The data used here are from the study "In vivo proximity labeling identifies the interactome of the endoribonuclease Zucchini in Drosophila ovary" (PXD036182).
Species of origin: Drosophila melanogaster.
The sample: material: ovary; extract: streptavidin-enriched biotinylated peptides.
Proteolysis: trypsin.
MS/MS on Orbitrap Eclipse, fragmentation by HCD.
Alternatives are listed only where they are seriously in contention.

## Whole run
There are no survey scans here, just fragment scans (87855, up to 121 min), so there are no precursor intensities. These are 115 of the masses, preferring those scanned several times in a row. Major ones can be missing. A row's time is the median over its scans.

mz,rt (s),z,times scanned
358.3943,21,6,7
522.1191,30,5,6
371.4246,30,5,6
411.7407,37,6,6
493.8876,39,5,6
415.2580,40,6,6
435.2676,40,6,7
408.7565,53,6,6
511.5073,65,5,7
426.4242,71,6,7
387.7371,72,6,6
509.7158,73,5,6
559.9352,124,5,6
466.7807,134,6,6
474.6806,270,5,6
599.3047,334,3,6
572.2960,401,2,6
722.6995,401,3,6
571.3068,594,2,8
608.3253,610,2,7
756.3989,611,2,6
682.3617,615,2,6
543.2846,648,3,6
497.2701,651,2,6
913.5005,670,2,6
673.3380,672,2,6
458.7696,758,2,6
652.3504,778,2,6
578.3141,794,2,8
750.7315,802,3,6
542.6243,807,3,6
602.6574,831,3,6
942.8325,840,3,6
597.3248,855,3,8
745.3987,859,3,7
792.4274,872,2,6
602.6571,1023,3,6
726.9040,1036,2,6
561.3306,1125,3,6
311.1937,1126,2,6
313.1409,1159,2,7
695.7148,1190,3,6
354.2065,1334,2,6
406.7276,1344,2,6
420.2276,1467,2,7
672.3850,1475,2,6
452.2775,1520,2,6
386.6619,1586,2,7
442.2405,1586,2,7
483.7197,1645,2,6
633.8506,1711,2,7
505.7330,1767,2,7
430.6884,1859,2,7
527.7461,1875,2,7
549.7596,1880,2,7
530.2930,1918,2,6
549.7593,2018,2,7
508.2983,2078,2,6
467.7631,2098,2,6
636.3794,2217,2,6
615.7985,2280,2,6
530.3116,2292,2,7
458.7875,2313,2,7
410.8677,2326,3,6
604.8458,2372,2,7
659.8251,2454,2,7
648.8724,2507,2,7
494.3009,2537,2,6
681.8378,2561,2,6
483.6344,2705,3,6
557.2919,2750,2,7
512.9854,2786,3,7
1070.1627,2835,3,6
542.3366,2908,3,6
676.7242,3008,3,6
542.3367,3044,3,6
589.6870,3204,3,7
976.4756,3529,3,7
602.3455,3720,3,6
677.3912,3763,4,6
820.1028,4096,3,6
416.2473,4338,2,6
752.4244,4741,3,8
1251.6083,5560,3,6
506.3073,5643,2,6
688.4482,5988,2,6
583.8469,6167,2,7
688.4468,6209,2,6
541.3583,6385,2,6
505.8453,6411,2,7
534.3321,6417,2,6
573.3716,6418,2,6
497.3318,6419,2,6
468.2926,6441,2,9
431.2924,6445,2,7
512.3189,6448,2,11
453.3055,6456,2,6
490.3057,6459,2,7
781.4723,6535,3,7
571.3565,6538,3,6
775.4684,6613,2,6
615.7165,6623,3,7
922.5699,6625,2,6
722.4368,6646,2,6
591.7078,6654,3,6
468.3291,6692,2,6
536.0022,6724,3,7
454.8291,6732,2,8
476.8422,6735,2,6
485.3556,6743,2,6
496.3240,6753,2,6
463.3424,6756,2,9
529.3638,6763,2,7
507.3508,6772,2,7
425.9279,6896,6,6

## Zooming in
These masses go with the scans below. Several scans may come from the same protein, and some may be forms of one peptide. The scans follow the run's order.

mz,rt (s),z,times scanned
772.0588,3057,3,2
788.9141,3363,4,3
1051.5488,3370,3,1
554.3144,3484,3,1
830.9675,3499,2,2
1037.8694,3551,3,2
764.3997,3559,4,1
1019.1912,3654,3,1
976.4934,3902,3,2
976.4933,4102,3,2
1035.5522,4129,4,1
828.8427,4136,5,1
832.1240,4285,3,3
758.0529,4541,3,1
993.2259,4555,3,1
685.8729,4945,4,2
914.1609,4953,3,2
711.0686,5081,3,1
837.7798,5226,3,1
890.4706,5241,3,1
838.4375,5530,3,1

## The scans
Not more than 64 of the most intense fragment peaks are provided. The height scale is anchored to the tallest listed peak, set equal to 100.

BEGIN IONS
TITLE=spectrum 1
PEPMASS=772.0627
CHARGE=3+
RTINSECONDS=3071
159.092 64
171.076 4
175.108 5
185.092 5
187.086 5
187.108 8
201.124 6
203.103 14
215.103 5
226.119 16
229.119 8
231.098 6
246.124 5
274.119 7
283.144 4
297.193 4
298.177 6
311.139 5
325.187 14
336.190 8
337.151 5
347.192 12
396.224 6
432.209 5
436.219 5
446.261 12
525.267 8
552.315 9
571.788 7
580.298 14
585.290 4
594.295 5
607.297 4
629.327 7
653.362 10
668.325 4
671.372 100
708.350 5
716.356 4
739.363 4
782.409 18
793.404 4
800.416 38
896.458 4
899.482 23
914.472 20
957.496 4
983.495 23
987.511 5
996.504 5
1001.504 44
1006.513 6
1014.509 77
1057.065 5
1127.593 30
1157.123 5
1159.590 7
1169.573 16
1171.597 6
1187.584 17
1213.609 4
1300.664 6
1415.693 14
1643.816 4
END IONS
Peptide: TTLVHTFNSWLDVEPQVAEK
Probability: 0.99
Alternatives: none
From: a variant or close relative of Alcohol dehydrogenase (Adh, P00334)
Peak annotations: 159.09 = imm W, 175.11 = a2, 185.09 = b2-H2O, 187.11 = internal DV-CO, 201.12 = internal LD-CO, 203.10 = b2, 215.10 = internal DV, 226.12 = internal PQ, 229.12 = internal LD, 246.12 = internal SW-CO, 274.12 = internal SW, 298.18 = b3-H2O, 325.19 = internal PQV, 336.19 = y6^2, 347.19 = y3, 396.22 = internal PQVA, 446.26 = y4, 525.27 = internal PQVAE, 552.32 = b5, 585.29 = b10-H2O^2, 594.30 = b10^2, 653.36 = b6, 671.37 = y6, 708.35 = b12^2, 896.46 = b8-H2O, 899.48 = y8, 914.47 = b8, 983.50 = b9-H2O, 996.50 = y9-H2O, 1001.50 = b9, 1014.51 = y9, 1127.59 = y10, 1159.59 = a10, 1169.57 = b10-H2O, 1187.58 = b10, 1300.66 = b11, 1415.69 = b12, 1643.82 = b14

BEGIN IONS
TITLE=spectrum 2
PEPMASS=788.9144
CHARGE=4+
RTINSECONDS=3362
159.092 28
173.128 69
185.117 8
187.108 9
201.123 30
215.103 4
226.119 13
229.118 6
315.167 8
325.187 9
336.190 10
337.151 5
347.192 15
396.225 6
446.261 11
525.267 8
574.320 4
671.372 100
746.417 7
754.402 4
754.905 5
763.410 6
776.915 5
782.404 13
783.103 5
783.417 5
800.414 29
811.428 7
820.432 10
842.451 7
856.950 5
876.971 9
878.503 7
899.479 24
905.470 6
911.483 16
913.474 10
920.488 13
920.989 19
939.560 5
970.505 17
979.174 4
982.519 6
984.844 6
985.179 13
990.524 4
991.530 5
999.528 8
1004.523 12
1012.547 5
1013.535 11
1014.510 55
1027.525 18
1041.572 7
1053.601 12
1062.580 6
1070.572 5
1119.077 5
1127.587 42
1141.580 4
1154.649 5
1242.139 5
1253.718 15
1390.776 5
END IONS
Relative to scan 1, the neutral mass is about 838.46 Da heavier. Shared peaks include that scan's y3, y4, y6, y6^2, y8, y9 and y10. Shifted by that mass, divided by the ion's charge: scan 1's b2 to 1041.57 (b10 here), b5 to 1390.78 (b13 here), b10^2 to 1013.54 (b18^2 here).
Peptide: TVNPGITRTTLVHTFNSWLDVEPQVAEK
Probability: 0.99
Alternatives: none
From: a variant or close relative of Alcohol dehydrogenase (Adh, P00334)
Peak annotations: 159.09 = imm W, 173.13 = a2, 187.11 = internal DV-CO, 201.12 = b2, 215.10 = internal DV, 226.12 = internal PQ, 229.12 = internal LD, 315.17 = b3, 325.19 = internal PQV, 336.19 = y6^2, 347.19 = y3, 396.23 = internal PQVA, 446.26 = y4, 525.27 = internal PQVAE, 574.32 = y5, 671.37 = y6, 746.42 = b14^2, 782.40 = y7-H2O, 800.41 = y7, 876.97 = b16^2, 899.48 = y8, 911.48 = b17-H2O^2, 920.49 = b17^2, 920.99 = b17^2 isotope, 984.84 = y26^3, 985.18 = y26^3 isotope, 1004.52 = b18-H2O^2, 1013.54 = b18^2, 1014.51 = y9, 1041.57 = b10, 1119.08 = b20-NH3^2, 1127.59 = y10, 1154.65 = b11, 1253.72 = b12, 1390.78 = b13

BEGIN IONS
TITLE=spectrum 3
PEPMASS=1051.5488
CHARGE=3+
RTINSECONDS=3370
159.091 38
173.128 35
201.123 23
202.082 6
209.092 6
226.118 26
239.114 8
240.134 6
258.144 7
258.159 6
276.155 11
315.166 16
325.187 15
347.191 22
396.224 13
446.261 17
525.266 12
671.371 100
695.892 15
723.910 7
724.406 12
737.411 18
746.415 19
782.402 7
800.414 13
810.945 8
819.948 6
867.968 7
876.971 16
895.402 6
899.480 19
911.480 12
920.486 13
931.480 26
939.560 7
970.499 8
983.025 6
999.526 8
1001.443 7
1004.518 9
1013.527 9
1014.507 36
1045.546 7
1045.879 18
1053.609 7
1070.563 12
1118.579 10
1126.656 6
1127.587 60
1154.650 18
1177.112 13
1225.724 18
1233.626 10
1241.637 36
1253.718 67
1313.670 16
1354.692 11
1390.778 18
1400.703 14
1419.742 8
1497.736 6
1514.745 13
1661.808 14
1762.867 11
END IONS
Same neutral mass as scan 2, in a different charge state and at about the same time. The peaks in common include scan 2's b18^2, y3, y4, y6, y7, y8, y9 and y10.
Peptide: TVNPGITRTTLVHTFNSWLDVEPQVAEK
Probability: 0.99
Alternatives: none
From: a variant or close relative of Alcohol dehydrogenase (Adh, P00334)
Peak annotations: 159.09 = imm W, 173.13 = a2, 201.12 = b2, 202.08 = internal NS, 226.12 = internal PQ, 239.11 = internal HT, 258.14 = y2-H2O, 276.16 = y2, 315.17 = b3, 325.19 = internal PQV, 347.19 = y3, 396.22 = internal PQVA, 446.26 = y4, 525.27 = internal PQVAE, 671.37 = y6, 695.89 = b13^2, 737.41 = b14-H2O^2, 746.42 = b14^2, 782.40 = y7-H2O, 800.41 = y7, 810.95 = b15-H2O^2, 819.95 = b15^2, 867.97 = b16-H2O^2, 876.97 = b16^2, 899.48 = y8, 911.48 = b17-H2O^2, 920.49 = b17^2, 1004.52 = b18-H2O^2, 1013.53 = b18^2, 1014.51 = y9, 1045.55 = precursor-H2O^3, 1045.88 = precursor-NH3^3, 1118.58 = b20-H2O^2, 1126.66 = a11, 1127.59 = y10, 1154.65 = b11, 1177.11 = b21^2, 1225.72 = a12, 1241.64 = b22^2, 1253.72 = b12, 1313.67 = y11, 1390.78 = b13, 1400.70 = y12, 1419.74 = y25^2, 1514.75 = y13, 1661.81 = y14, 1762.87 = y15

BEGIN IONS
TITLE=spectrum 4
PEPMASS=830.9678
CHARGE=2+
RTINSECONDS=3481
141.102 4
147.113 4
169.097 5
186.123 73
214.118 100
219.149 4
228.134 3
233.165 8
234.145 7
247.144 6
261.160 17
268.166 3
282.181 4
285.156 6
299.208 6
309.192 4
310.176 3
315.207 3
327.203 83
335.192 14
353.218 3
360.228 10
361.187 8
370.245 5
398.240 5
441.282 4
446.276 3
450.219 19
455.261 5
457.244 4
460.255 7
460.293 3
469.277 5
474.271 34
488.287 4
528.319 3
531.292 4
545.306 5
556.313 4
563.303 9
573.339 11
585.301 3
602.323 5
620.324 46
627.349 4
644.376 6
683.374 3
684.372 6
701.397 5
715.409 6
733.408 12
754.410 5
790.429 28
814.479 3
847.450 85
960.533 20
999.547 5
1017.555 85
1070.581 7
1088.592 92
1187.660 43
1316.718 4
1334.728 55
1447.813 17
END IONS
Peptide: NVIFVAGLGGIGLDTSK
Probability: 0.99
Alternatives: none
From: Alcohol dehydrogenase (Adh, P00334)
Peak annotations: 147.11 = y1, 186.12 = a2, 214.12 = b2, 219.15 = internal FV-CO, 228.13 = internal VAG, 233.17 = internal IF-CO, 234.15 = y2, 247.14 = internal FV, 261.16 = internal IF, 285.16 = internal GLGG, 299.21 = a3, 309.19 = b3-H2O, 310.18 = b3-NH3, 327.20 = b3, 335.19 = y3, 360.23 = internal VIF, 446.28 = a4, 450.22 = y4, 457.24 = b4-NH3, 474.27 = b4, 556.31 = b5-NH3, 563.30 = y5, 573.34 = b5, 620.32 = y6, 627.35 = b6-NH3, 644.38 = b6, 684.37 = b7-NH3, 701.40 = b7, 733.41 = y7, 790.43 = y8, 814.48 = b8, 847.45 = y9, 960.53 = y10, 999.55 = y11-H2O, 1017.56 = y11, 1070.58 = y12-H2O, 1088.59 = y12, 1187.66 = y13, 1316.72 = y14-H2O, 1334.73 = y14, 1447.81 = y15

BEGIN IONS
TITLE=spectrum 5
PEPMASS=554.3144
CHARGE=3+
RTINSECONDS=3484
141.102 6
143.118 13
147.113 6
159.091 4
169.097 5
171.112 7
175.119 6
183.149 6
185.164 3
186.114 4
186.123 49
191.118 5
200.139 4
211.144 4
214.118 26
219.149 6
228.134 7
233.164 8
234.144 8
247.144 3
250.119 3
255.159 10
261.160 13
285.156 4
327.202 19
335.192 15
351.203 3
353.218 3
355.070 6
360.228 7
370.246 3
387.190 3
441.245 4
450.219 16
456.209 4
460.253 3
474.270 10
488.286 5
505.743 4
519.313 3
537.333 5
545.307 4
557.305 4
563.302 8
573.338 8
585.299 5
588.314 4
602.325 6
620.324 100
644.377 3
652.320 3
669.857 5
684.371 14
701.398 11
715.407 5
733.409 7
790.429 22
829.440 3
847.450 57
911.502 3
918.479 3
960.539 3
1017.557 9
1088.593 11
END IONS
The same neutral mass as scan 4, at another charge and at about the same time. Recurring here: that scan's y5, y6, y7, y8, y9, y10, y11 and y12.
Peptide: NVIFVAGLGGIGLDTSK
Probability: 0.99
Alternatives: none
From: Alcohol dehydrogenase (Adh, P00334)
Peak annotations: 143.12 = internal VA-CO, 147.11 = y1, 171.11 = internal VA, 186.12 = a2, 214.12 = b2, 219.15 = internal FV-CO, 228.13 = internal VAG, 233.16 = internal IF-CO, 234.14 = y2, 247.14 = internal FV, 261.16 = internal IF, 285.16 = internal GLGG, 327.20 = b3, 335.19 = y3, 360.23 = internal VIF, 387.19 = internal GLDT, 450.22 = y4, 474.27 = b4, 563.30 = y5, 573.34 = b5, 620.32 = y6, 644.38 = b6, 684.37 = b7-NH3, 701.40 = b7, 733.41 = y7, 790.43 = y8, 829.44 = y9-H2O, 847.45 = y9, 911.50 = b10-NH3, 960.54 = y10, 1017.56 = y11, 1088.59 = y12

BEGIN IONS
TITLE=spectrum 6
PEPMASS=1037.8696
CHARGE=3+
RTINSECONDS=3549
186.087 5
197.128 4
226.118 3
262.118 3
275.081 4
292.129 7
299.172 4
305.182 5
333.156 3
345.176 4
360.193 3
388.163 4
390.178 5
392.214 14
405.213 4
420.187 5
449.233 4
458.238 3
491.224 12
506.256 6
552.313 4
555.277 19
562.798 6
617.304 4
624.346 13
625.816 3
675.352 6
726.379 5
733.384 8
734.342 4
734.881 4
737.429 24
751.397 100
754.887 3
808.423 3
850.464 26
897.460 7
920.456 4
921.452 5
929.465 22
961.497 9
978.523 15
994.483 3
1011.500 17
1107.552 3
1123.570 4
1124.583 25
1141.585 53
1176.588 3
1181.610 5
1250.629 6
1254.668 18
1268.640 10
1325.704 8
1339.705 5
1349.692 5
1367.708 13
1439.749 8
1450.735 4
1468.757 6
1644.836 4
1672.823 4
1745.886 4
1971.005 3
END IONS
Peptide: [+57.0215]-KGGPGGIIC[+57.0215]NIGSVTGFNAIYQVPVYSGTK
Probability: 0.25
Alternatives: K[+57.0215]GGPGGIIC[+57.0215]NIGSVTGFNAIYQVPVYSGTK (prob. 0.25); anything else (prob. 0.50)
Too few site-determining ions to place the modification firmly.
From: Alcohol dehydrogenase (Adh, P00334), if the peptide is right
Peak annotations, taking the likeliest candidate: 186.09 = internal NA, 197.13 = internal VP, 226.12 = b2-NH3, 262.12 = internal FN, 275.08 = internal C[+57.0215]N, 292.13 = internal YQ, 299.17 = internal NAI, 305.18 = y3, 333.16 = internal FNA, 345.18 = internal GSVT, 360.19 = internal PVY, 388.16 = internal IC[+57.0215]N, 390.18 = internal GFNA, 392.21 = y4, 405.21 = internal IYQ, 420.19 = internal TGFN, 449.23 = b9^2, 506.26 = b10^2, 555.28 = y5, 562.80 = b11^2, 624.35 = b7, 625.82 = b13-H2O^2, 675.35 = b14-H2O^2, 733.38 = y7-H2O, 734.88 = b15^2, 737.43 = b8, 751.40 = y7, 850.46 = y8, 897.46 = b9, 920.46 = b19-H2O^2, 929.47 = b19^2, 961.50 = y9-NH3, 978.52 = y9, 994.48 = b10-NH3, 1011.50 = b10, 1107.55 = b11-NH3, 1123.57 = y10-H2O, 1124.58 = b11, 1141.59 = y10, 1181.61 = b12, 1250.63 = b13-H2O, 1254.67 = y11, 1268.64 = b13, 1325.70 = y12, 1339.71 = a14, 1349.69 = b14-H2O, 1367.71 = b14, 1439.75 = y13, 1450.74 = b15-H2O, 1468.76 = b15, 1971.01 = b20

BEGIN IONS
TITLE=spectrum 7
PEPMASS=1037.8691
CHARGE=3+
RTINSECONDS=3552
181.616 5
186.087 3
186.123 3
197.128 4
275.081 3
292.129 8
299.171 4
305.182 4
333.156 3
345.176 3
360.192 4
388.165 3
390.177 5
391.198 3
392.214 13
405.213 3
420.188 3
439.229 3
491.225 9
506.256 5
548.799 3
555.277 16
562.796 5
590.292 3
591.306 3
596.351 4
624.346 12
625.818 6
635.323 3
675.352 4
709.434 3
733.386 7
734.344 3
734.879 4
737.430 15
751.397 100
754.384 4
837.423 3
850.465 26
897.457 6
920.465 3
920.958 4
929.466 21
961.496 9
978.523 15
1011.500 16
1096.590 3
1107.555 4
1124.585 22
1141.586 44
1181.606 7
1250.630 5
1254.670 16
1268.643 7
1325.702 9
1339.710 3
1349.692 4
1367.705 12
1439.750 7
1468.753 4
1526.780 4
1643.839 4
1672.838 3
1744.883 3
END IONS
Peptide: [+57.0215]-KGGPGGIIC[+57.0215]NIGSVTGFNAIYQVPVYSGTK
Probability: 0.35
Alternatives: K[+57.0215]GGPGGIIC[+57.0215]NIGSVTGFNAIYQVPVYSGTK (prob. 0.30); anything else (prob. 0.35)
Too few site-determining ions to place the modification firmly.
From: Alcohol dehydrogenase (Adh, P00334), if the peptide is right
Peak annotations, taking the likeliest candidate: 186.09 = internal NA, 186.12 = b1, 197.13 = internal VP, 275.08 = internal C[+57.0215]N, 292.13 = internal YQ, 299.17 = internal NAI, 305.18 = y3, 333.16 = internal FNA, 345.18 = internal GSVT, 360.19 = internal PVY, 388.17 = internal IC[+57.0215]N, 390.18 = internal GFNA, 391.20 = internal YQV, 392.21 = y4, 405.21 = internal IYQ, 420.19 = internal TGFN, 506.26 = b10^2, 555.28 = y5, 562.80 = b11^2, 591.31 = b12^2, 596.35 = a7, 624.35 = b7, 625.82 = b13-H2O^2, 675.35 = b14-H2O^2, 709.43 = a8, 733.39 = y7-H2O, 734.88 = b15^2, 737.43 = b8, 751.40 = y7, 754.38 = b16-H2O^2, 850.47 = y8, 897.46 = b9, 920.47 = b19-H2O^2, 920.96 = b19-NH3^2, 929.47 = b19^2, 961.50 = y9-NH3, 978.52 = y9, 1011.50 = b10, 1096.59 = a11, 1107.56 = b11-NH3, 1124.59 = b11, 1141.59 = y10, 1181.61 = b12, 1250.63 = b13-H2O, 1254.67 = y11, 1268.64 = b13, 1325.70 = y12, 1339.71 = a14, 1349.69 = b14-H2O, 1367.71 = b14, 1439.75 = y13, 1468.75 = b15, 1643.84 = y15, 1672.84 = b17, 1744.88 = y16

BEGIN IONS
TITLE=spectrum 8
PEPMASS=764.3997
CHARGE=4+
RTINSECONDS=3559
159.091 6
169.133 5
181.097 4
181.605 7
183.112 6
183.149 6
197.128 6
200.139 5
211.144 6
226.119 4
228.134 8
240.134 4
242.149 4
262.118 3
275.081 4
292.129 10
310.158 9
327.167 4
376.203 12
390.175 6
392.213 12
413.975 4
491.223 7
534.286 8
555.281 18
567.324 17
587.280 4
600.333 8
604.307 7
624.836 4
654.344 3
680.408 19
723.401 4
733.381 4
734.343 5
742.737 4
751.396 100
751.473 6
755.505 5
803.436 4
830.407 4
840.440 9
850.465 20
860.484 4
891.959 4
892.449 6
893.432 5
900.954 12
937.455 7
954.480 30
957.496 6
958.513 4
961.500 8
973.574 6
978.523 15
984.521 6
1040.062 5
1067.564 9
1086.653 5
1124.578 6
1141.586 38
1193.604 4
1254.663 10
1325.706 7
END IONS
Peptide: KGGPGGIIC[+57.0215]NIGSVTGFNAIYQVPVYSGTK
Probability: 0.99
Alternatives: none
From: Alcohol dehydrogenase (Adh, P00334)
Peak annotations: 169.13 = internal VP-CO, 197.13 = internal VP, 200.14 = internal NI-CO, 226.12 = b3-NH3, 228.13 = internal NI, 262.12 = internal FN, 275.08 = internal C[+57.0215]N, 292.13 = internal YQ, 376.20 = y7^2, 390.18 = internal GFNA, 392.21 = y4, 534.29 = b11^2, 555.28 = y5, 567.32 = b7, 654.34 = y6, 680.41 = b8, 733.38 = y7-H2O, 751.40 = y7, 840.44 = b9, 850.47 = y8, 892.45 = b19-NH3^2, 900.95 = b19^2, 937.46 = b10-NH3, 954.48 = b10, 957.50 = b20^2, 961.50 = y9-NH3, 978.52 = y9, 1067.56 = b11, 1124.58 = b12, 1141.59 = y10, 1193.60 = b13-H2O, 1254.66 = y11, 1325.71 = y12

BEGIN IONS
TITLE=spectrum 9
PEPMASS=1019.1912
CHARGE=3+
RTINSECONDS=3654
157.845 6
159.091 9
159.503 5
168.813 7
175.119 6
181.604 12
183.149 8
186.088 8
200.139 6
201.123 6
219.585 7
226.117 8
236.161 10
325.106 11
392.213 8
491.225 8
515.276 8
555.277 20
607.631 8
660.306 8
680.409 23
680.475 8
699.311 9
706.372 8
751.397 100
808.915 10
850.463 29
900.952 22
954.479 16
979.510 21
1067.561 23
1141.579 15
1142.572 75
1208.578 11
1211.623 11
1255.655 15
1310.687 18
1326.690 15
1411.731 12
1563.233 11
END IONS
Relative to scan 8, the neutral mass is about 0.98 Da heavier. Recurring here: scan 8's b8, b10, b11, b19^2, y4, y5, y7 and y8. Shifted by that mass: scan 8's y9 to 979.51, y10 to 1142.57, y11 to 1255.66, y12 to 1326.69.
Peptide: KGGPGGIIC[+57.0215]NIGSVTGFNAIYQ[+0.9840]VPVYSGTK
Probability: 0.90
Alternatives: none
From: Alcohol dehydrogenase (Adh, P00334)
Peak annotations: 186.09 = internal NA, 201.12 = internal VT, 226.12 = b3-NH3, 392.21 = y4, 555.28 = y5, 680.41 = b8, 706.37 = b15^2, 751.40 = y7, 850.46 = y8, 900.95 = b19^2, 954.48 = b10, 979.51 = y9, 1067.56 = b11, 1142.57 = y10, 1211.62 = b13, 1255.66 = y11, 1310.69 = b14, 1326.69 = y12, 1411.73 = b15

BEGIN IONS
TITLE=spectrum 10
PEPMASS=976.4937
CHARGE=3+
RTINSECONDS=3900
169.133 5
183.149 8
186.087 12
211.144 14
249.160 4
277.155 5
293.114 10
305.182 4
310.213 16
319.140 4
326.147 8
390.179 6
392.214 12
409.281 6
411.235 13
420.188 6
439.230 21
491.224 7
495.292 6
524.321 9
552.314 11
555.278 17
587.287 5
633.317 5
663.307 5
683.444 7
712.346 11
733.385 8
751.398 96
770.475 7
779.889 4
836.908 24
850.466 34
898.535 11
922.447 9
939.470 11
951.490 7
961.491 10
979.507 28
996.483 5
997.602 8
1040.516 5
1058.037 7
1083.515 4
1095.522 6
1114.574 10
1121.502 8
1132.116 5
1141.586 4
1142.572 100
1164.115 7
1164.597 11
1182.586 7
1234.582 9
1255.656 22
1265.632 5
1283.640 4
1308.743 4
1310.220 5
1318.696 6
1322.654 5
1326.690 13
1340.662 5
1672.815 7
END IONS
Against scan 9, this peptide measures about 128.09 Da lighter. Recurring here: that scan's y4, y5, y7, y8, y9, y10, y11 and y12. Moved by the same mass: scan 9's b8 to 552.31 (b7 here), b11 to 939.47 (b10 here), b13 to 1083.52 (b12 here), b14 to 1182.59 (b13 here), b15 to 1283.64 (b14 here).
Peptide: GGPGGIIC[+57.0215]NIGSVTGFNAIYQ[+0.9840]VPVYSGTK
Probability: 0.99
Alternatives: none
From: Alcohol dehydrogenase (Adh, P00334)
Peak annotations: 186.09 = internal NA, 249.16 = internal IY-CO, 277.16 = internal IY, 293.11 = internal YQ[+0.9840], 305.18 = y3, 319.14 = internal GFN, 326.15 = b5, 390.18 = internal GFNA, 392.21 = y4, 411.24 = a6, 420.19 = internal TGFN, 439.23 = b6, 524.32 = a7, 552.31 = b7, 555.28 = y5, 712.35 = b8, 733.39 = y7-H2O, 751.40 = y7, 850.47 = y8, 922.45 = b10-NH3, 939.47 = b10, 961.49 = y9-H2O, 979.51 = y9, 996.48 = b11, 1083.52 = b12, 1142.57 = y10, 1182.59 = b13, 1255.66 = y11, 1265.63 = b14-H2O, 1283.64 = b14, 1322.65 = b15-H2O, 1326.69 = y12, 1340.66 = b15, 1672.82 = b18

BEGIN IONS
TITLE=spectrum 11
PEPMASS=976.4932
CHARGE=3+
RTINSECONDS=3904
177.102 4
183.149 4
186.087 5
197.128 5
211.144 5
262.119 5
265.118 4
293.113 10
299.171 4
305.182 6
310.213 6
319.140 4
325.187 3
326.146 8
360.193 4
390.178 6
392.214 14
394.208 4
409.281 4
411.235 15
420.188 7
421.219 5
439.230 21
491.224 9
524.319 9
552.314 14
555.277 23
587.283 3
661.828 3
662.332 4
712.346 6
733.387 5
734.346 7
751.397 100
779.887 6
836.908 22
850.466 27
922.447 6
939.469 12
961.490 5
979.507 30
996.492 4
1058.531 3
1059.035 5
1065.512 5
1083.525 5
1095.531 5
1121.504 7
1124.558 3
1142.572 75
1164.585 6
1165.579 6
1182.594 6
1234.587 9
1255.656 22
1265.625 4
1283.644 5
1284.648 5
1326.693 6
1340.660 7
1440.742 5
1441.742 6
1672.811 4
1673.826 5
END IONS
The same precursor as scan 10 and at about the same time. Recurring here: scan 10's y4, y5, y7, y8, y9, y10, y11 and y12.
Peptide: GGPGGIIC[+57.0215]NIGSVTGFNAIYQ[+0.9840]VPVYSGTK
Probability: 0.99
Alternatives: none
From: Alcohol dehydrogenase (Adh, P00334)
Peak annotations: 186.09 = internal NA, 197.13 = internal VP, 262.12 = internal FN, 265.12 = internal YQ[+0.9840]-CO, 293.11 = internal YQ[+0.9840], 299.17 = internal NAI, 305.18 = y3, 319.14 = internal GFN, 325.19 = internal PGGI, 326.15 = b5, 360.19 = internal PVY, 390.18 = internal GFNA, 392.21 = y4, 411.24 = a6, 420.19 = internal TGFN, 421.22 = b6-H2O, 439.23 = b6, 524.32 = a7, 552.31 = b7, 555.28 = y5, 712.35 = b8, 733.39 = y7-H2O, 751.40 = y7, 850.47 = y8, 922.45 = b10-NH3, 939.47 = b10, 961.49 = y9-H2O, 979.51 = y9, 996.49 = b11, 1065.51 = b12-H2O, 1083.53 = b12, 1124.56 = y10-H2O, 1142.57 = y10, 1164.59 = b13-H2O, 1165.58 = b13-H2O isotope, 1182.59 = b13, 1255.66 = y11, 1265.63 = b14-H2O, 1283.64 = b14, 1284.65 = b14 isotope, 1326.69 = y12, 1340.66 = b15, 1440.74 = y13, 1441.74 = y13 isotope, 1672.81 = b18, 1673.83 = b18 isotope

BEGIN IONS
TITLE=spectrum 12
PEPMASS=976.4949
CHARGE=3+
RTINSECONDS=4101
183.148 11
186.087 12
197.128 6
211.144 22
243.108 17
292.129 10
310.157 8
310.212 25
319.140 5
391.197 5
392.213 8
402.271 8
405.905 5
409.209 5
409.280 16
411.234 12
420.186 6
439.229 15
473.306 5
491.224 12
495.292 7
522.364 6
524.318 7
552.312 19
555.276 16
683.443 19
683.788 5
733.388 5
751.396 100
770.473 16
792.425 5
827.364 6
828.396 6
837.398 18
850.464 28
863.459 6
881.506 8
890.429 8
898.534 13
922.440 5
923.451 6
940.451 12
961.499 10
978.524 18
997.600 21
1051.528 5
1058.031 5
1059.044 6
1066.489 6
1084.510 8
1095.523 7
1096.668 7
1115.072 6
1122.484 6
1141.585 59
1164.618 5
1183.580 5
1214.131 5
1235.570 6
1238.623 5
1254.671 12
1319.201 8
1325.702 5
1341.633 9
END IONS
Same precursor as scan 10, but 3 min later. A modification may sit on another residue here, which would move the fragments between the two sites. Recurring here: scan 10's b6, b7, y4, y5, y7 and y8.
Peptide: GGPGGIIC[+57.0215]N[+0.9840]IGSVTGFNAIYQVPVYSGTK
Probability: 0.98
Alternatives: none
From: Alcohol dehydrogenase (Adh, P00334)
Peak annotations: 186.09 = internal NA, 197.13 = internal VP, 292.13 = internal YQ, 319.14 = internal GFN, 391.20 = internal YQV, 392.21 = y4, 411.23 = a6, 420.19 = internal TGFN, 439.23 = b6, 524.32 = a7, 552.31 = b7, 555.28 = y5, 733.39 = y7-H2O, 751.40 = y7, 827.36 = b9, 850.46 = y8, 922.44 = b10-H2O, 940.45 = b10, 961.50 = y9-NH3, 978.52 = y9, 1066.49 = b12-H2O, 1084.51 = b12, 1141.59 = y10, 1183.58 = b13, 1254.67 = y11, 1325.70 = y12, 1341.63 = b15

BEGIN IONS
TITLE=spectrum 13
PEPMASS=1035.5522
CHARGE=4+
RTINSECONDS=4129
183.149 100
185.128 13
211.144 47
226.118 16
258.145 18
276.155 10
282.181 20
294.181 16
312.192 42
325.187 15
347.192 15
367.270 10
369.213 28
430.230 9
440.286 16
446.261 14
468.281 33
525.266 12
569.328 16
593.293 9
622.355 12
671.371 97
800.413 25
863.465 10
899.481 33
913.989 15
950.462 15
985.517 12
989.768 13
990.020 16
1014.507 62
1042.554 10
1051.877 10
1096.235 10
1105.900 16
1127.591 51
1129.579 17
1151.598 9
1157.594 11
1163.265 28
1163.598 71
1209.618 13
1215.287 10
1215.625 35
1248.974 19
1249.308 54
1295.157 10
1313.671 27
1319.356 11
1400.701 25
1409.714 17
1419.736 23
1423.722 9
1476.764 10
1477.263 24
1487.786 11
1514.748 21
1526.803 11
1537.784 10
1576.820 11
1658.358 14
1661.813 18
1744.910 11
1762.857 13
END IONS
Compared with scan 2, this peptide measures about 986.55 Da heavier. The peaks in common include that scan's y3, y4, y6, y7, y8, y9 and y10.
Peptide: LAPITGVTAYTVNPGITRTTLVHTFNSWLDVEPQVAEK
Probability: 0.99
Alternatives: none
From: a variant or close relative of Alcohol dehydrogenase (Adh, P00334)
Peak annotations: 183.15 = internal PI-CO, 185.13 = b2, 211.14 = internal PI, 226.12 = internal PQ, 258.15 = y2-H2O, 276.16 = y2, 282.18 = b3, 294.18 = internal PIT-H2O, 312.19 = internal PIT, 325.19 = internal PQV, 347.19 = y3, 369.21 = internal PITG, 446.26 = y4, 468.28 = internal PITGV, 525.27 = internal PQVAE, 569.33 = internal PITGVT, 671.37 = y6, 800.41 = y7, 899.48 = y8, 950.46 = y16^2, 1014.51 = y9, 1042.55 = b29^3, 1105.90 = y29^3, 1127.59 = y10, 1129.58 = y30^3, 1157.59 = y20^2, 1163.27 = y31^3, 1163.60 = y31^3 isotope, 1215.29 = y33^3, 1215.63 = y33^3 isotope, 1248.97 = y34^3, 1249.31 = y34^3 isotope, 1313.67 = y11, 1400.70 = y12, 1419.74 = y25^2, 1476.76 = y26^2, 1477.26 = y26^2 isotope, 1514.75 = y13, 1576.82 = y28^2, 1658.36 = y29^2, 1661.81 = y14, 1762.86 = y15

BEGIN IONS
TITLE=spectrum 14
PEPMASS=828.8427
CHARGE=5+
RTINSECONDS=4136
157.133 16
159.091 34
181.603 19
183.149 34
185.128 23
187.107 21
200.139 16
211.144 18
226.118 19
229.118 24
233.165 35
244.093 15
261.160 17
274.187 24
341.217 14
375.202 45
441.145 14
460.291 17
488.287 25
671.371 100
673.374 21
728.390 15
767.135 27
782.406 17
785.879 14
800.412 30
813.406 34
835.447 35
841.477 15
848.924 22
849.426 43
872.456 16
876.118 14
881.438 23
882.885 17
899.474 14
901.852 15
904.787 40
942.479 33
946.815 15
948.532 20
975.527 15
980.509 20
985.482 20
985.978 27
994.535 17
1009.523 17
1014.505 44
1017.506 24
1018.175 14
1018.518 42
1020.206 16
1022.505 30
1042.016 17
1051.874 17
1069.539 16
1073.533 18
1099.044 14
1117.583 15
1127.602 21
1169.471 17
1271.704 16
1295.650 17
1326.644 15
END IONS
Peptide: LAPITGVTAYTVNPGITRTTLVHTFNSWLDVEPQVAEK at M+1
Probability: 0.60
Alternatives: anything else (prob. 0.40)
From: a variant or close relative of Alcohol dehydrogenase (Adh, P00334), if the peptide is right
Peak annotations: 157.13 = a2, 159.09 = imm W, 185.13 = b2, 671.37 = y6, 782.41 = y7-H2O, 800.41 = y7, 899.47 = y8, 1014.51 = y9, 1295.65 = y11-H2O

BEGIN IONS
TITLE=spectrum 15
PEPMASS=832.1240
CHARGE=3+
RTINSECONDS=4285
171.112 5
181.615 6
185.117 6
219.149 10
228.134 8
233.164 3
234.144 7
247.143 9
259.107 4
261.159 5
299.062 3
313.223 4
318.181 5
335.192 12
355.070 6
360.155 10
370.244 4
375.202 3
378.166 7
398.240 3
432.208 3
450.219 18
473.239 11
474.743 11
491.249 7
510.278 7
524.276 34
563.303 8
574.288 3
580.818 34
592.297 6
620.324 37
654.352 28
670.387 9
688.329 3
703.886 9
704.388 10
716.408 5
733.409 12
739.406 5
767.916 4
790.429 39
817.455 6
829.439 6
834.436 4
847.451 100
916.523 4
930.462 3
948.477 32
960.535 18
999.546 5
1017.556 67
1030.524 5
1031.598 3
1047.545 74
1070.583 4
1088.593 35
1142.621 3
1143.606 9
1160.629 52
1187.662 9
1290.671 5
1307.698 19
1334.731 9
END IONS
Against scan 5, the neutral mass is about 833.43 Da heavier. The peaks in common include scan 5's y5, y6, y7, y8, y9, y10, y11 and y12. Shifted by that mass: that scan's b2 to 1047.55 (b9 here), b3 to 1160.63 (b10 here), b4 to 1307.70 (b11 here).
Peptide: [+42.0106]-SFTLTNKNVIFVAGLGGIGLDTSK
Probability: 0.99
Alternatives: none
From: Alcohol dehydrogenase (Adh, P00334)
Peak annotations: 171.11 = internal VA, 219.15 = internal FV-CO, 228.13 = internal VAG, 233.16 = internal IF-CO, 234.14 = y2, 247.14 = internal FV, 259.11 = b2-H2O, 261.16 = internal IF, 318.18 = internal FVA, 335.19 = y3, 360.16 = b3-H2O, 375.20 = internal FVAG, 378.17 = b3, 432.21 = y4-H2O, 450.22 = y4, 473.24 = b4-H2O, 474.74 = b8^2, 491.25 = b4, 524.28 = b9^2, 563.30 = y5, 574.29 = b5-H2O, 580.82 = b10^2, 592.30 = b5, 620.32 = y6, 654.35 = b11^2, 688.33 = b6-H2O, 703.89 = b12^2, 704.39 = b12^2 isotope, 733.41 = y7, 739.41 = b13^2, 767.92 = b14^2, 790.43 = y8, 829.44 = y9-H2O, 834.44 = b7, 847.45 = y9, 930.46 = b8-H2O, 948.48 = b8, 960.54 = y10, 999.55 = y11-H2O, 1017.56 = y11, 1030.52 = b9-NH3, 1047.55 = b9, 1070.58 = y12-H2O, 1088.59 = y12, 1142.62 = b10-H2O, 1143.61 = b10-NH3, 1160.63 = b10, 1187.66 = y13, 1290.67 = b11-NH3, 1307.70 = b11, 1334.73 = y14

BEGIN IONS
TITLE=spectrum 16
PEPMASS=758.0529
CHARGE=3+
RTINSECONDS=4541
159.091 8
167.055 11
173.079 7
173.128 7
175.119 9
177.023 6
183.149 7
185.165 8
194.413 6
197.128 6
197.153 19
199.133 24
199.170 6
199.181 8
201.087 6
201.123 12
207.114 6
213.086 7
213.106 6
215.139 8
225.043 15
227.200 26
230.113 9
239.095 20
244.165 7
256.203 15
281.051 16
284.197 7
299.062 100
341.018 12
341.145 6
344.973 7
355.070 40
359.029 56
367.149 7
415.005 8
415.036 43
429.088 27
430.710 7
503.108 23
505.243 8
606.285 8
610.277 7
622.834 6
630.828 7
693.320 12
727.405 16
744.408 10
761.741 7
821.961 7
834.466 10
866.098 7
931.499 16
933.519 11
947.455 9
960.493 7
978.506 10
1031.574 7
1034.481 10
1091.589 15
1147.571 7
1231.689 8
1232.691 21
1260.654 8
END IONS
Peptide: [-17.0265]-QDSTNTGVLLLLSSIHFQC[+57.0215]R
Probability: 0.90
Alternatives: none
From: UDP-N-acetylglucosamine--peptide N-acetylglucosaminyltransferase 110 kDa subunit (sxc, Q7KJA9)
Peak annotations: 175.12 = y1, 430.71 = y6^2, 610.28 = y4, 630.83 = y10^2, 821.96 = y14^2, 947.46 = y7, 960.49 = b18-H2O^2, 1034.48 = y8, 1147.57 = y9, 1260.65 = y10

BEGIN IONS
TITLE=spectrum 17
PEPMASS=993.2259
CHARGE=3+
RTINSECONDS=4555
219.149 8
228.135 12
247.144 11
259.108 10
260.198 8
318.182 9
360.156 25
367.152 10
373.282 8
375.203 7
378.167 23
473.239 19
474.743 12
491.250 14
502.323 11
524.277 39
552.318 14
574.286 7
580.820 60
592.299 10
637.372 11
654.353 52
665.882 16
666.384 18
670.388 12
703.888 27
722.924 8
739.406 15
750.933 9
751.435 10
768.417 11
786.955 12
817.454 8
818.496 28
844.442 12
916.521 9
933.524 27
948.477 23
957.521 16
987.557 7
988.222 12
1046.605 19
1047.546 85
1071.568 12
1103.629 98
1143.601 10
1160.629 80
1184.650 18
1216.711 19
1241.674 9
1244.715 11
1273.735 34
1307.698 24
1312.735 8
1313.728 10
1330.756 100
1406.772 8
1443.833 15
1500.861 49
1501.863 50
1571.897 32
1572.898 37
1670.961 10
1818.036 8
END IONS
Against scan 15, the neutral mass is about 483.31 Da heavier. Recurring here: scan 15's b9, b9^2, b10, b10^2, b11, b11^2, b12^2 and b13^2. Shifted by that mass: scan 15's y3 to 818.50 (y7 here), y4 to 933.52 (y8 here), y5 to 1046.61 (y9 here), y6 to 1103.63 (y10 here), y7 to 1216.71 (y11 here).
Peptide: [+42.0106]-SFTLTNKNVIFVAGLGGIGLDTSKELLK
Probability: 0.99
Alternatives: none
From: Alcohol dehydrogenase (Adh, P00334)
Peak annotations: 219.15 = internal FV-CO, 228.14 = internal VAG, 247.14 = internal FV, 259.11 = b2-H2O, 260.20 = y2, 318.18 = internal FVA, 360.16 = b3-H2O, 373.28 = y3, 375.20 = internal FVAG, 378.17 = b3, 473.24 = b4-H2O, 474.74 = b8^2, 491.25 = b4, 502.32 = y4, 524.28 = b9^2, 552.32 = y10^2, 574.29 = b5-H2O, 580.82 = b10^2, 592.30 = b5, 637.37 = y12^2, 654.35 = b11^2, 665.88 = y13^2, 666.38 = y13^2 isotope, 703.89 = b12^2, 739.41 = b13^2, 750.93 = y15^2, 751.44 = y15^2 isotope, 818.50 = y7, 933.52 = y8, 948.48 = b8, 957.52 = b19-H2O^2, 987.56 = precursor-NH3^3, 1046.61 = y9, 1047.55 = b9, 1103.63 = y10, 1143.60 = b10-NH3, 1160.63 = b10, 1216.71 = y11, 1273.74 = y12, 1307.70 = b11, 1312.74 = y13-H2O, 1313.73 = y13-NH3, 1330.76 = y13, 1406.77 = b12, 1443.83 = y14, 1500.86 = y15, 1501.86 = y15 isotope, 1571.90 = y16, 1572.90 = y16 isotope, 1670.96 = y17, 1818.04 = y18

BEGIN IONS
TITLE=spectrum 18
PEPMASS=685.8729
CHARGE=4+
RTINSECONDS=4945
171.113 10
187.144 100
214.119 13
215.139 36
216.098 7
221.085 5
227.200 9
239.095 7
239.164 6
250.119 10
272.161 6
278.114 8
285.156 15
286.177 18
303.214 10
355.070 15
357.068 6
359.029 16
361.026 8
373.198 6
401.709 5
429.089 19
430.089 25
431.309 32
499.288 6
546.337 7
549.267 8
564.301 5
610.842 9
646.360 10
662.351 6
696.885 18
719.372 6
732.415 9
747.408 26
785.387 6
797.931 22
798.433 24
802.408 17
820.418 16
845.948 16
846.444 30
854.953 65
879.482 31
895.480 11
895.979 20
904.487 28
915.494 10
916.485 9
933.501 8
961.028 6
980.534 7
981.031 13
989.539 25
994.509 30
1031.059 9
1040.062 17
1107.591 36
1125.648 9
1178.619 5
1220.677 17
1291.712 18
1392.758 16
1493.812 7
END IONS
Peptide: TIAVNYTGLVNTTTAILDFWDKRK
Probability: 0.99
Alternatives: none
From: Alcohol dehydrogenase (Adh, P00334)
Peak annotations: 171.11 = internal AV, 187.14 = a2, 214.12 = internal VN, 215.14 = b2, 216.10 = internal NT, 250.12 = internal NY-CO, 272.16 = internal TGL, 278.11 = internal NY, 285.16 = internal AVN, 286.18 = b3, 303.21 = y2, 431.31 = y3, 499.29 = b5, 546.34 = y4, 610.84 = y9^2, 646.36 = y10^2, 662.35 = b6, 696.89 = y11^2, 732.42 = y5, 747.41 = y12^2, 797.93 = y13^2, 798.43 = y13^2 isotope, 802.41 = b8-H2O, 820.42 = b8, 845.95 = y14-H2O^2, 846.44 = y14-NH3^2, 854.95 = y14^2, 879.48 = y6, 895.48 = y15-H2O^2, 895.98 = y15-NH3^2, 904.49 = y15^2, 915.49 = b9-H2O, 916.49 = b9-NH3, 933.50 = b9, 961.03 = y16^2, 980.53 = y17-H2O^2, 981.03 = y17-NH3^2, 989.54 = y17^2, 994.51 = y7, 1031.06 = y18-H2O^2, 1040.06 = y18^2, 1107.59 = y8, 1178.62 = y20^2, 1220.68 = y9, 1291.71 = y10, 1392.76 = y11, 1493.81 = y12

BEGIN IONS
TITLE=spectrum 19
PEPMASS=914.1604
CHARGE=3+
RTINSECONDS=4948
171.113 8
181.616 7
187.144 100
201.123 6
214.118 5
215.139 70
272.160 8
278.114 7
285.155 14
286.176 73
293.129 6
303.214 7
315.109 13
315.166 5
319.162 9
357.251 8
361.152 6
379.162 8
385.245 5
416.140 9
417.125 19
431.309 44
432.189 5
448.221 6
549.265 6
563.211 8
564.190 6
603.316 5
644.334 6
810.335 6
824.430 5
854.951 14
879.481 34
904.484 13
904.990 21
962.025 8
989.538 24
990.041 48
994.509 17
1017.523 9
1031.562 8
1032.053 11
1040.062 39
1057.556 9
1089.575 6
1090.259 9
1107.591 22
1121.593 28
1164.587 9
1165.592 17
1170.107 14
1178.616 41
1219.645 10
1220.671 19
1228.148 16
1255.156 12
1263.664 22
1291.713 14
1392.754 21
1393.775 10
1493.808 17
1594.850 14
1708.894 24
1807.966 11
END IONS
Same neutral mass as scan 18, at another charge and at about the same time. Recurring here: that scan's y10, y11, y12, y14^2, y15^2, y17^2, y18^2 and y20^2.
Peptide: TIAVNYTGLVNTTTAILDFWDKRK
Probability: 0.99
Alternatives: none
From: Alcohol dehydrogenase (Adh, P00334)
Peak annotations: 171.11 = internal AV, 187.14 = a2, 214.12 = internal VN, 215.14 = b2, 272.16 = internal TGL, 278.11 = internal NY, 285.16 = internal AVN, 286.18 = b3, 303.21 = y2, 315.17 = internal VNT, 357.25 = a4, 361.15 = internal NYT-H2O, 379.16 = internal NYT, 385.25 = b4, 431.31 = y3, 448.22 = internal AVNY, 644.33 = b6-H2O, 854.95 = y14^2, 879.48 = y6, 904.48 = y15^2, 904.99 = y15^2 isotope, 989.54 = y17^2, 990.04 = y17^2 isotope, 994.51 = y7, 1040.06 = y18^2, 1089.58 = y8-H2O, 1107.59 = y8, 1121.59 = y19^2, 1170.11 = y20-NH3^2, 1178.62 = y20^2, 1220.67 = y9, 1228.15 = y21^2, 1255.16 = y22-NH3^2, 1263.66 = y22^2, 1291.71 = y10, 1392.75 = y11, 1493.81 = y12, 1594.85 = y13, 1708.89 = y14, 1807.97 = y15

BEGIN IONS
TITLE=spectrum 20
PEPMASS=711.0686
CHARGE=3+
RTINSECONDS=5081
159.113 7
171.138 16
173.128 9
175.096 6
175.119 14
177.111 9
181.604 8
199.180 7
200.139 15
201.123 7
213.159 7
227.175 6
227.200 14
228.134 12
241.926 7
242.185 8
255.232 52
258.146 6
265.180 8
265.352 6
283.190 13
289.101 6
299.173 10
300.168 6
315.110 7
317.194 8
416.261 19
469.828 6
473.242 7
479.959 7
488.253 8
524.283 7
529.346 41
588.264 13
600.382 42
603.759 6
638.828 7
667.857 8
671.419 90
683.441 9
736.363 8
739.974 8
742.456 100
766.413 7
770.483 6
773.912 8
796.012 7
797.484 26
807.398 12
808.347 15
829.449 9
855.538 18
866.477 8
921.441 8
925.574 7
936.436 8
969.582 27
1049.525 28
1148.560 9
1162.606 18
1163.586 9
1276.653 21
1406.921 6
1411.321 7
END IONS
Peptide: LKPDFIDGYINLAAALVAAR
Probability: 0.99
Alternatives: none
From: UDP-N-acetylglucosamine--peptide N-acetylglucosaminyltransferase 110 kDa subunit (sxc, Q7KJA9)
Peak annotations: 175.12 = y1, 200.14 = internal IN-CO, 213.16 = internal LV, 228.13 = internal IN, 242.19 = b2, 265.18 = y5^2, 299.17 = internal NLA, 300.17 = y3-NH3, 317.19 = y3, 416.26 = y4, 473.24 = internal PDFI, 488.25 = internal KPDF, 529.35 = y5, 588.26 = internal PDFID, 600.38 = y6, 638.83 = b11^2, 671.42 = y7, 742.46 = y8, 766.41 = b14^2, 829.45 = b7, 855.54 = y9, 969.58 = y10, 1049.53 = b9, 1162.61 = b10, 1276.65 = b11

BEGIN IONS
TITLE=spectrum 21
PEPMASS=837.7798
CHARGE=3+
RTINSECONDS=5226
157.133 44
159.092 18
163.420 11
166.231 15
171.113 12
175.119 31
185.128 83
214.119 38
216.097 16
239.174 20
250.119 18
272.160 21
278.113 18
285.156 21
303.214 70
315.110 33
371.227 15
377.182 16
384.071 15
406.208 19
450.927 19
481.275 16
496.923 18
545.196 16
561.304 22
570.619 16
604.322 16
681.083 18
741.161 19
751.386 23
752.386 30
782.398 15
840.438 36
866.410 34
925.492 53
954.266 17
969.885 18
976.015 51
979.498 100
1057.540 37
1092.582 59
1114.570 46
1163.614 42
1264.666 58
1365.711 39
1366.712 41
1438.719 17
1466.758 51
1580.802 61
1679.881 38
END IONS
Relative to scan 19, this peptide measures about 229.14 Da lighter. Moved by the same mass, divided by the ion's charge: that scan's y11 to 1163.61 (y9 here), y12 to 1264.67 (y10 here), y13 to 1365.71 (y11 here), y18^2 to 925.49 (y16^2 here).
Peptide: IAVNYTGLVNTTTAILDFWDKR
Probability: 0.99
Alternatives: none
From: Alcohol dehydrogenase (Adh, P00334)
Peak annotations: 157.13 = a2, 159.09 = imm W, 171.11 = internal AV, 175.12 = y1, 185.13 = b2, 214.12 = internal VN, 216.10 = internal NT, 250.12 = internal NY-CO, 272.16 = internal TGL, 278.11 = internal NY, 285.16 = internal AVN, 303.21 = y2, 371.23 = internal TGLV, 377.18 = internal VNY, 561.30 = b5, 604.32 = y4, 751.39 = y5, 782.40 = y13-NH3^2, 840.44 = y14^2, 866.41 = y6, 925.49 = y16^2, 976.02 = y17^2, 979.50 = y7, 1057.54 = y18^2, 1092.58 = y8, 1114.57 = y19^2, 1163.61 = y9, 1264.67 = y10, 1365.71 = y11, 1366.71 = y11 isotope, 1466.76 = y12, 1580.80 = y13, 1679.88 = y14

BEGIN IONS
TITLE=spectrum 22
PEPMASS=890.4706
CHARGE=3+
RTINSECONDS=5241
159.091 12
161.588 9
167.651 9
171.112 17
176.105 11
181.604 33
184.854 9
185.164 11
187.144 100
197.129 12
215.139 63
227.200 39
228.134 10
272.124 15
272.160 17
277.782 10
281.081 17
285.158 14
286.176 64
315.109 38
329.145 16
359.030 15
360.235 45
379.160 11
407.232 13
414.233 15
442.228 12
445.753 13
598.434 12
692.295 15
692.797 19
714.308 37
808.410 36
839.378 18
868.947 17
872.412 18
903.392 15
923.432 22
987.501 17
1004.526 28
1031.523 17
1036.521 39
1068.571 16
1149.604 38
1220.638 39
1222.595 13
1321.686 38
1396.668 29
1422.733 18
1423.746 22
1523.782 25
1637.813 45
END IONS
Compared with scan 19, the neutral mass is about 71.07 Da lighter. The peaks in common include that scan's b2 and b3. Shifted by that mass: scan 19's y3 to 360.24 (y2 here), y6 to 808.41 (y5 here), y7 to 923.43 (y6 here), y8 to 1036.52 (y7 here), y9 to 1149.60 (y8 here).
Peptide: TIAVNYTGLVNTTTAILDFWDK[+57.0215]R
Probability: 0.75
Alternatives: anything else (prob. 0.25)
From: Alcohol dehydrogenase (Adh, P00334), if the peptide is right
Peak annotations: 159.09 = imm W, 171.11 = internal AV, 187.14 = a2, 197.13 = b2-H2O, 215.14 = b2, 272.16 = internal TGL, 286.18 = b3, 360.24 = y2, 379.16 = internal NYT, 808.41 = y5, 868.95 = y14^2, 923.43 = y6, 1004.53 = y17^2, 1036.52 = y7, 1149.60 = y8, 1220.64 = y9, 1321.69 = y10, 1422.73 = y11, 1423.75 = y11 isotope, 1523.78 = y12, 1637.81 = y13

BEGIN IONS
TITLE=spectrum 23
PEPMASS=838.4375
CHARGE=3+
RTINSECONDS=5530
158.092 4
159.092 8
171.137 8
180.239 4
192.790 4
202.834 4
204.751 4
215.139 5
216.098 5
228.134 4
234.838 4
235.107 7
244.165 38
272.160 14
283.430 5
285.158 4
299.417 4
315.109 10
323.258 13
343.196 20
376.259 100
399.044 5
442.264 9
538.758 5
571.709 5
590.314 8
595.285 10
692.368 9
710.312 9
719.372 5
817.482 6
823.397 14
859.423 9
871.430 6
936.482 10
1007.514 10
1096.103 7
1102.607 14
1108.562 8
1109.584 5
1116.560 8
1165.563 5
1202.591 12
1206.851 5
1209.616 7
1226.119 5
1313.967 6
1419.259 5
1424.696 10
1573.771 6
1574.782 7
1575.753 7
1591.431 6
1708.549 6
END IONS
Peptide: [+57.0215]-TIAVNYTGLVNTTTAILDFWDK
Probability: 0.70
Alternatives: anything else (prob. 0.30)
From: Alcohol dehydrogenase (Adh, P00334), if the peptide is right
Peak annotations: 159.09 = imm W, 216.10 = y3-NH3^2, 244.17 = a2, 272.16 = b2, 343.20 = b3, 442.26 = b4, 595.29 = y4, 710.31 = y5, 719.37 = b6, 823.40 = y6, 859.42 = b8-H2O, 936.48 = y7, 1007.51 = y8, 1108.56 = y9, 1209.62 = y10, 1424.70 = y12

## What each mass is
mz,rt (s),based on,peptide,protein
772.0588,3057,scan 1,TTLVHTFNSWLDVEPQVAEK,a variant or close relative of Adh
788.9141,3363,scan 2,TVNPGITRTTLVHTFNSWLDVEPQVAEK,a variant or close relative of Adh
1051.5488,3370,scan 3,TVNPGITRTTLVHTFNSWLDVEPQVAEK,a variant or close relative of Adh
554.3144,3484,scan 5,NVIFVAGLGGIGLDTSK,Adh
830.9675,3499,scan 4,NVIFVAGLGGIGLDTSK,Adh
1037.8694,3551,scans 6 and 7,[+57.0215]-KGGPGGIIC[+57.0215]NIGSVTGFNAIYQVPVYSGTK (only a guess),"Adh, if the peptide is right"
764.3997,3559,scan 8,KGGPGGIIC[+57.0215]NIGSVTGFNAIYQVPVYSGTK,Adh
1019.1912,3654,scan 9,KGGPGGIIC[+57.0215]NIGSVTGFNAIYQ[+0.9840]VPVYSGTK,Adh
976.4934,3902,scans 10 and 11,GGPGGIIC[+57.0215]NIGSVTGFNAIYQ[+0.9840]VPVYSGTK,Adh
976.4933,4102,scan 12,GGPGGIIC[+57.0215]N[+0.9840]IGSVTGFNAIYQVPVYSGTK,Adh
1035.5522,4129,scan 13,LAPITGVTAYTVNPGITRTTLVHTFNSWLDVEPQVAEK,a variant or close relative of Adh
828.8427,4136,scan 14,LAPITGVTAYTVNPGITRTTLVHTFNSWLDVEPQVAEK at M+1 (uncertain),"a variant or close relative of Adh, if the peptide is right"
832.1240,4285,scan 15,[+42.0106]-SFTLTNKNVIFVAGLGGIGLDTSK,Adh
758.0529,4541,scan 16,[-17.0265]-QDSTNTGVLLLLSSIHFQC[+57.0215]R,sxc
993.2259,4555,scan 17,[+42.0106]-SFTLTNKNVIFVAGLGGIGLDTSKELLK,Adh
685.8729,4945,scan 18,TIAVNYTGLVNTTTAILDFWDKRK,Adh
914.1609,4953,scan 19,TIAVNYTGLVNTTTAILDFWDKRK,Adh
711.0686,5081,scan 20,LKPDFIDGYINLAAALVAAR,sxc
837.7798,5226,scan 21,IAVNYTGLVNTTTAILDFWDKR,Adh
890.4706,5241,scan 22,TIAVNYTGLVNTTTAILDFWDK[+57.0215]R (uncertain),"Adh, if the peptide is right"
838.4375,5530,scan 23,[+57.0215]-TIAVNYTGLVNTTTAILDFWDK (uncertain),"Adh, if the peptide is right"

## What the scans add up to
- Scans 1, 2, 3, 4, 5, 8, 9, 10, 11, 12, 13, 15, 17, 18, 19 and 21: 10 peptides of Alcohol dehydrogenase (Adh, P00334) or of its close relatives. Scans 6, 7, 14, 22 and 23 may belong here too.
- Scans 16 and 20: 2 peptides of UDP-N-acetylglucosamine--peptide N-acetylglucosaminyltransferase 110 kDa subunit (sxc, Q7KJA9). These scans cover residues 79-98 and 147-166 of its 1059 residues.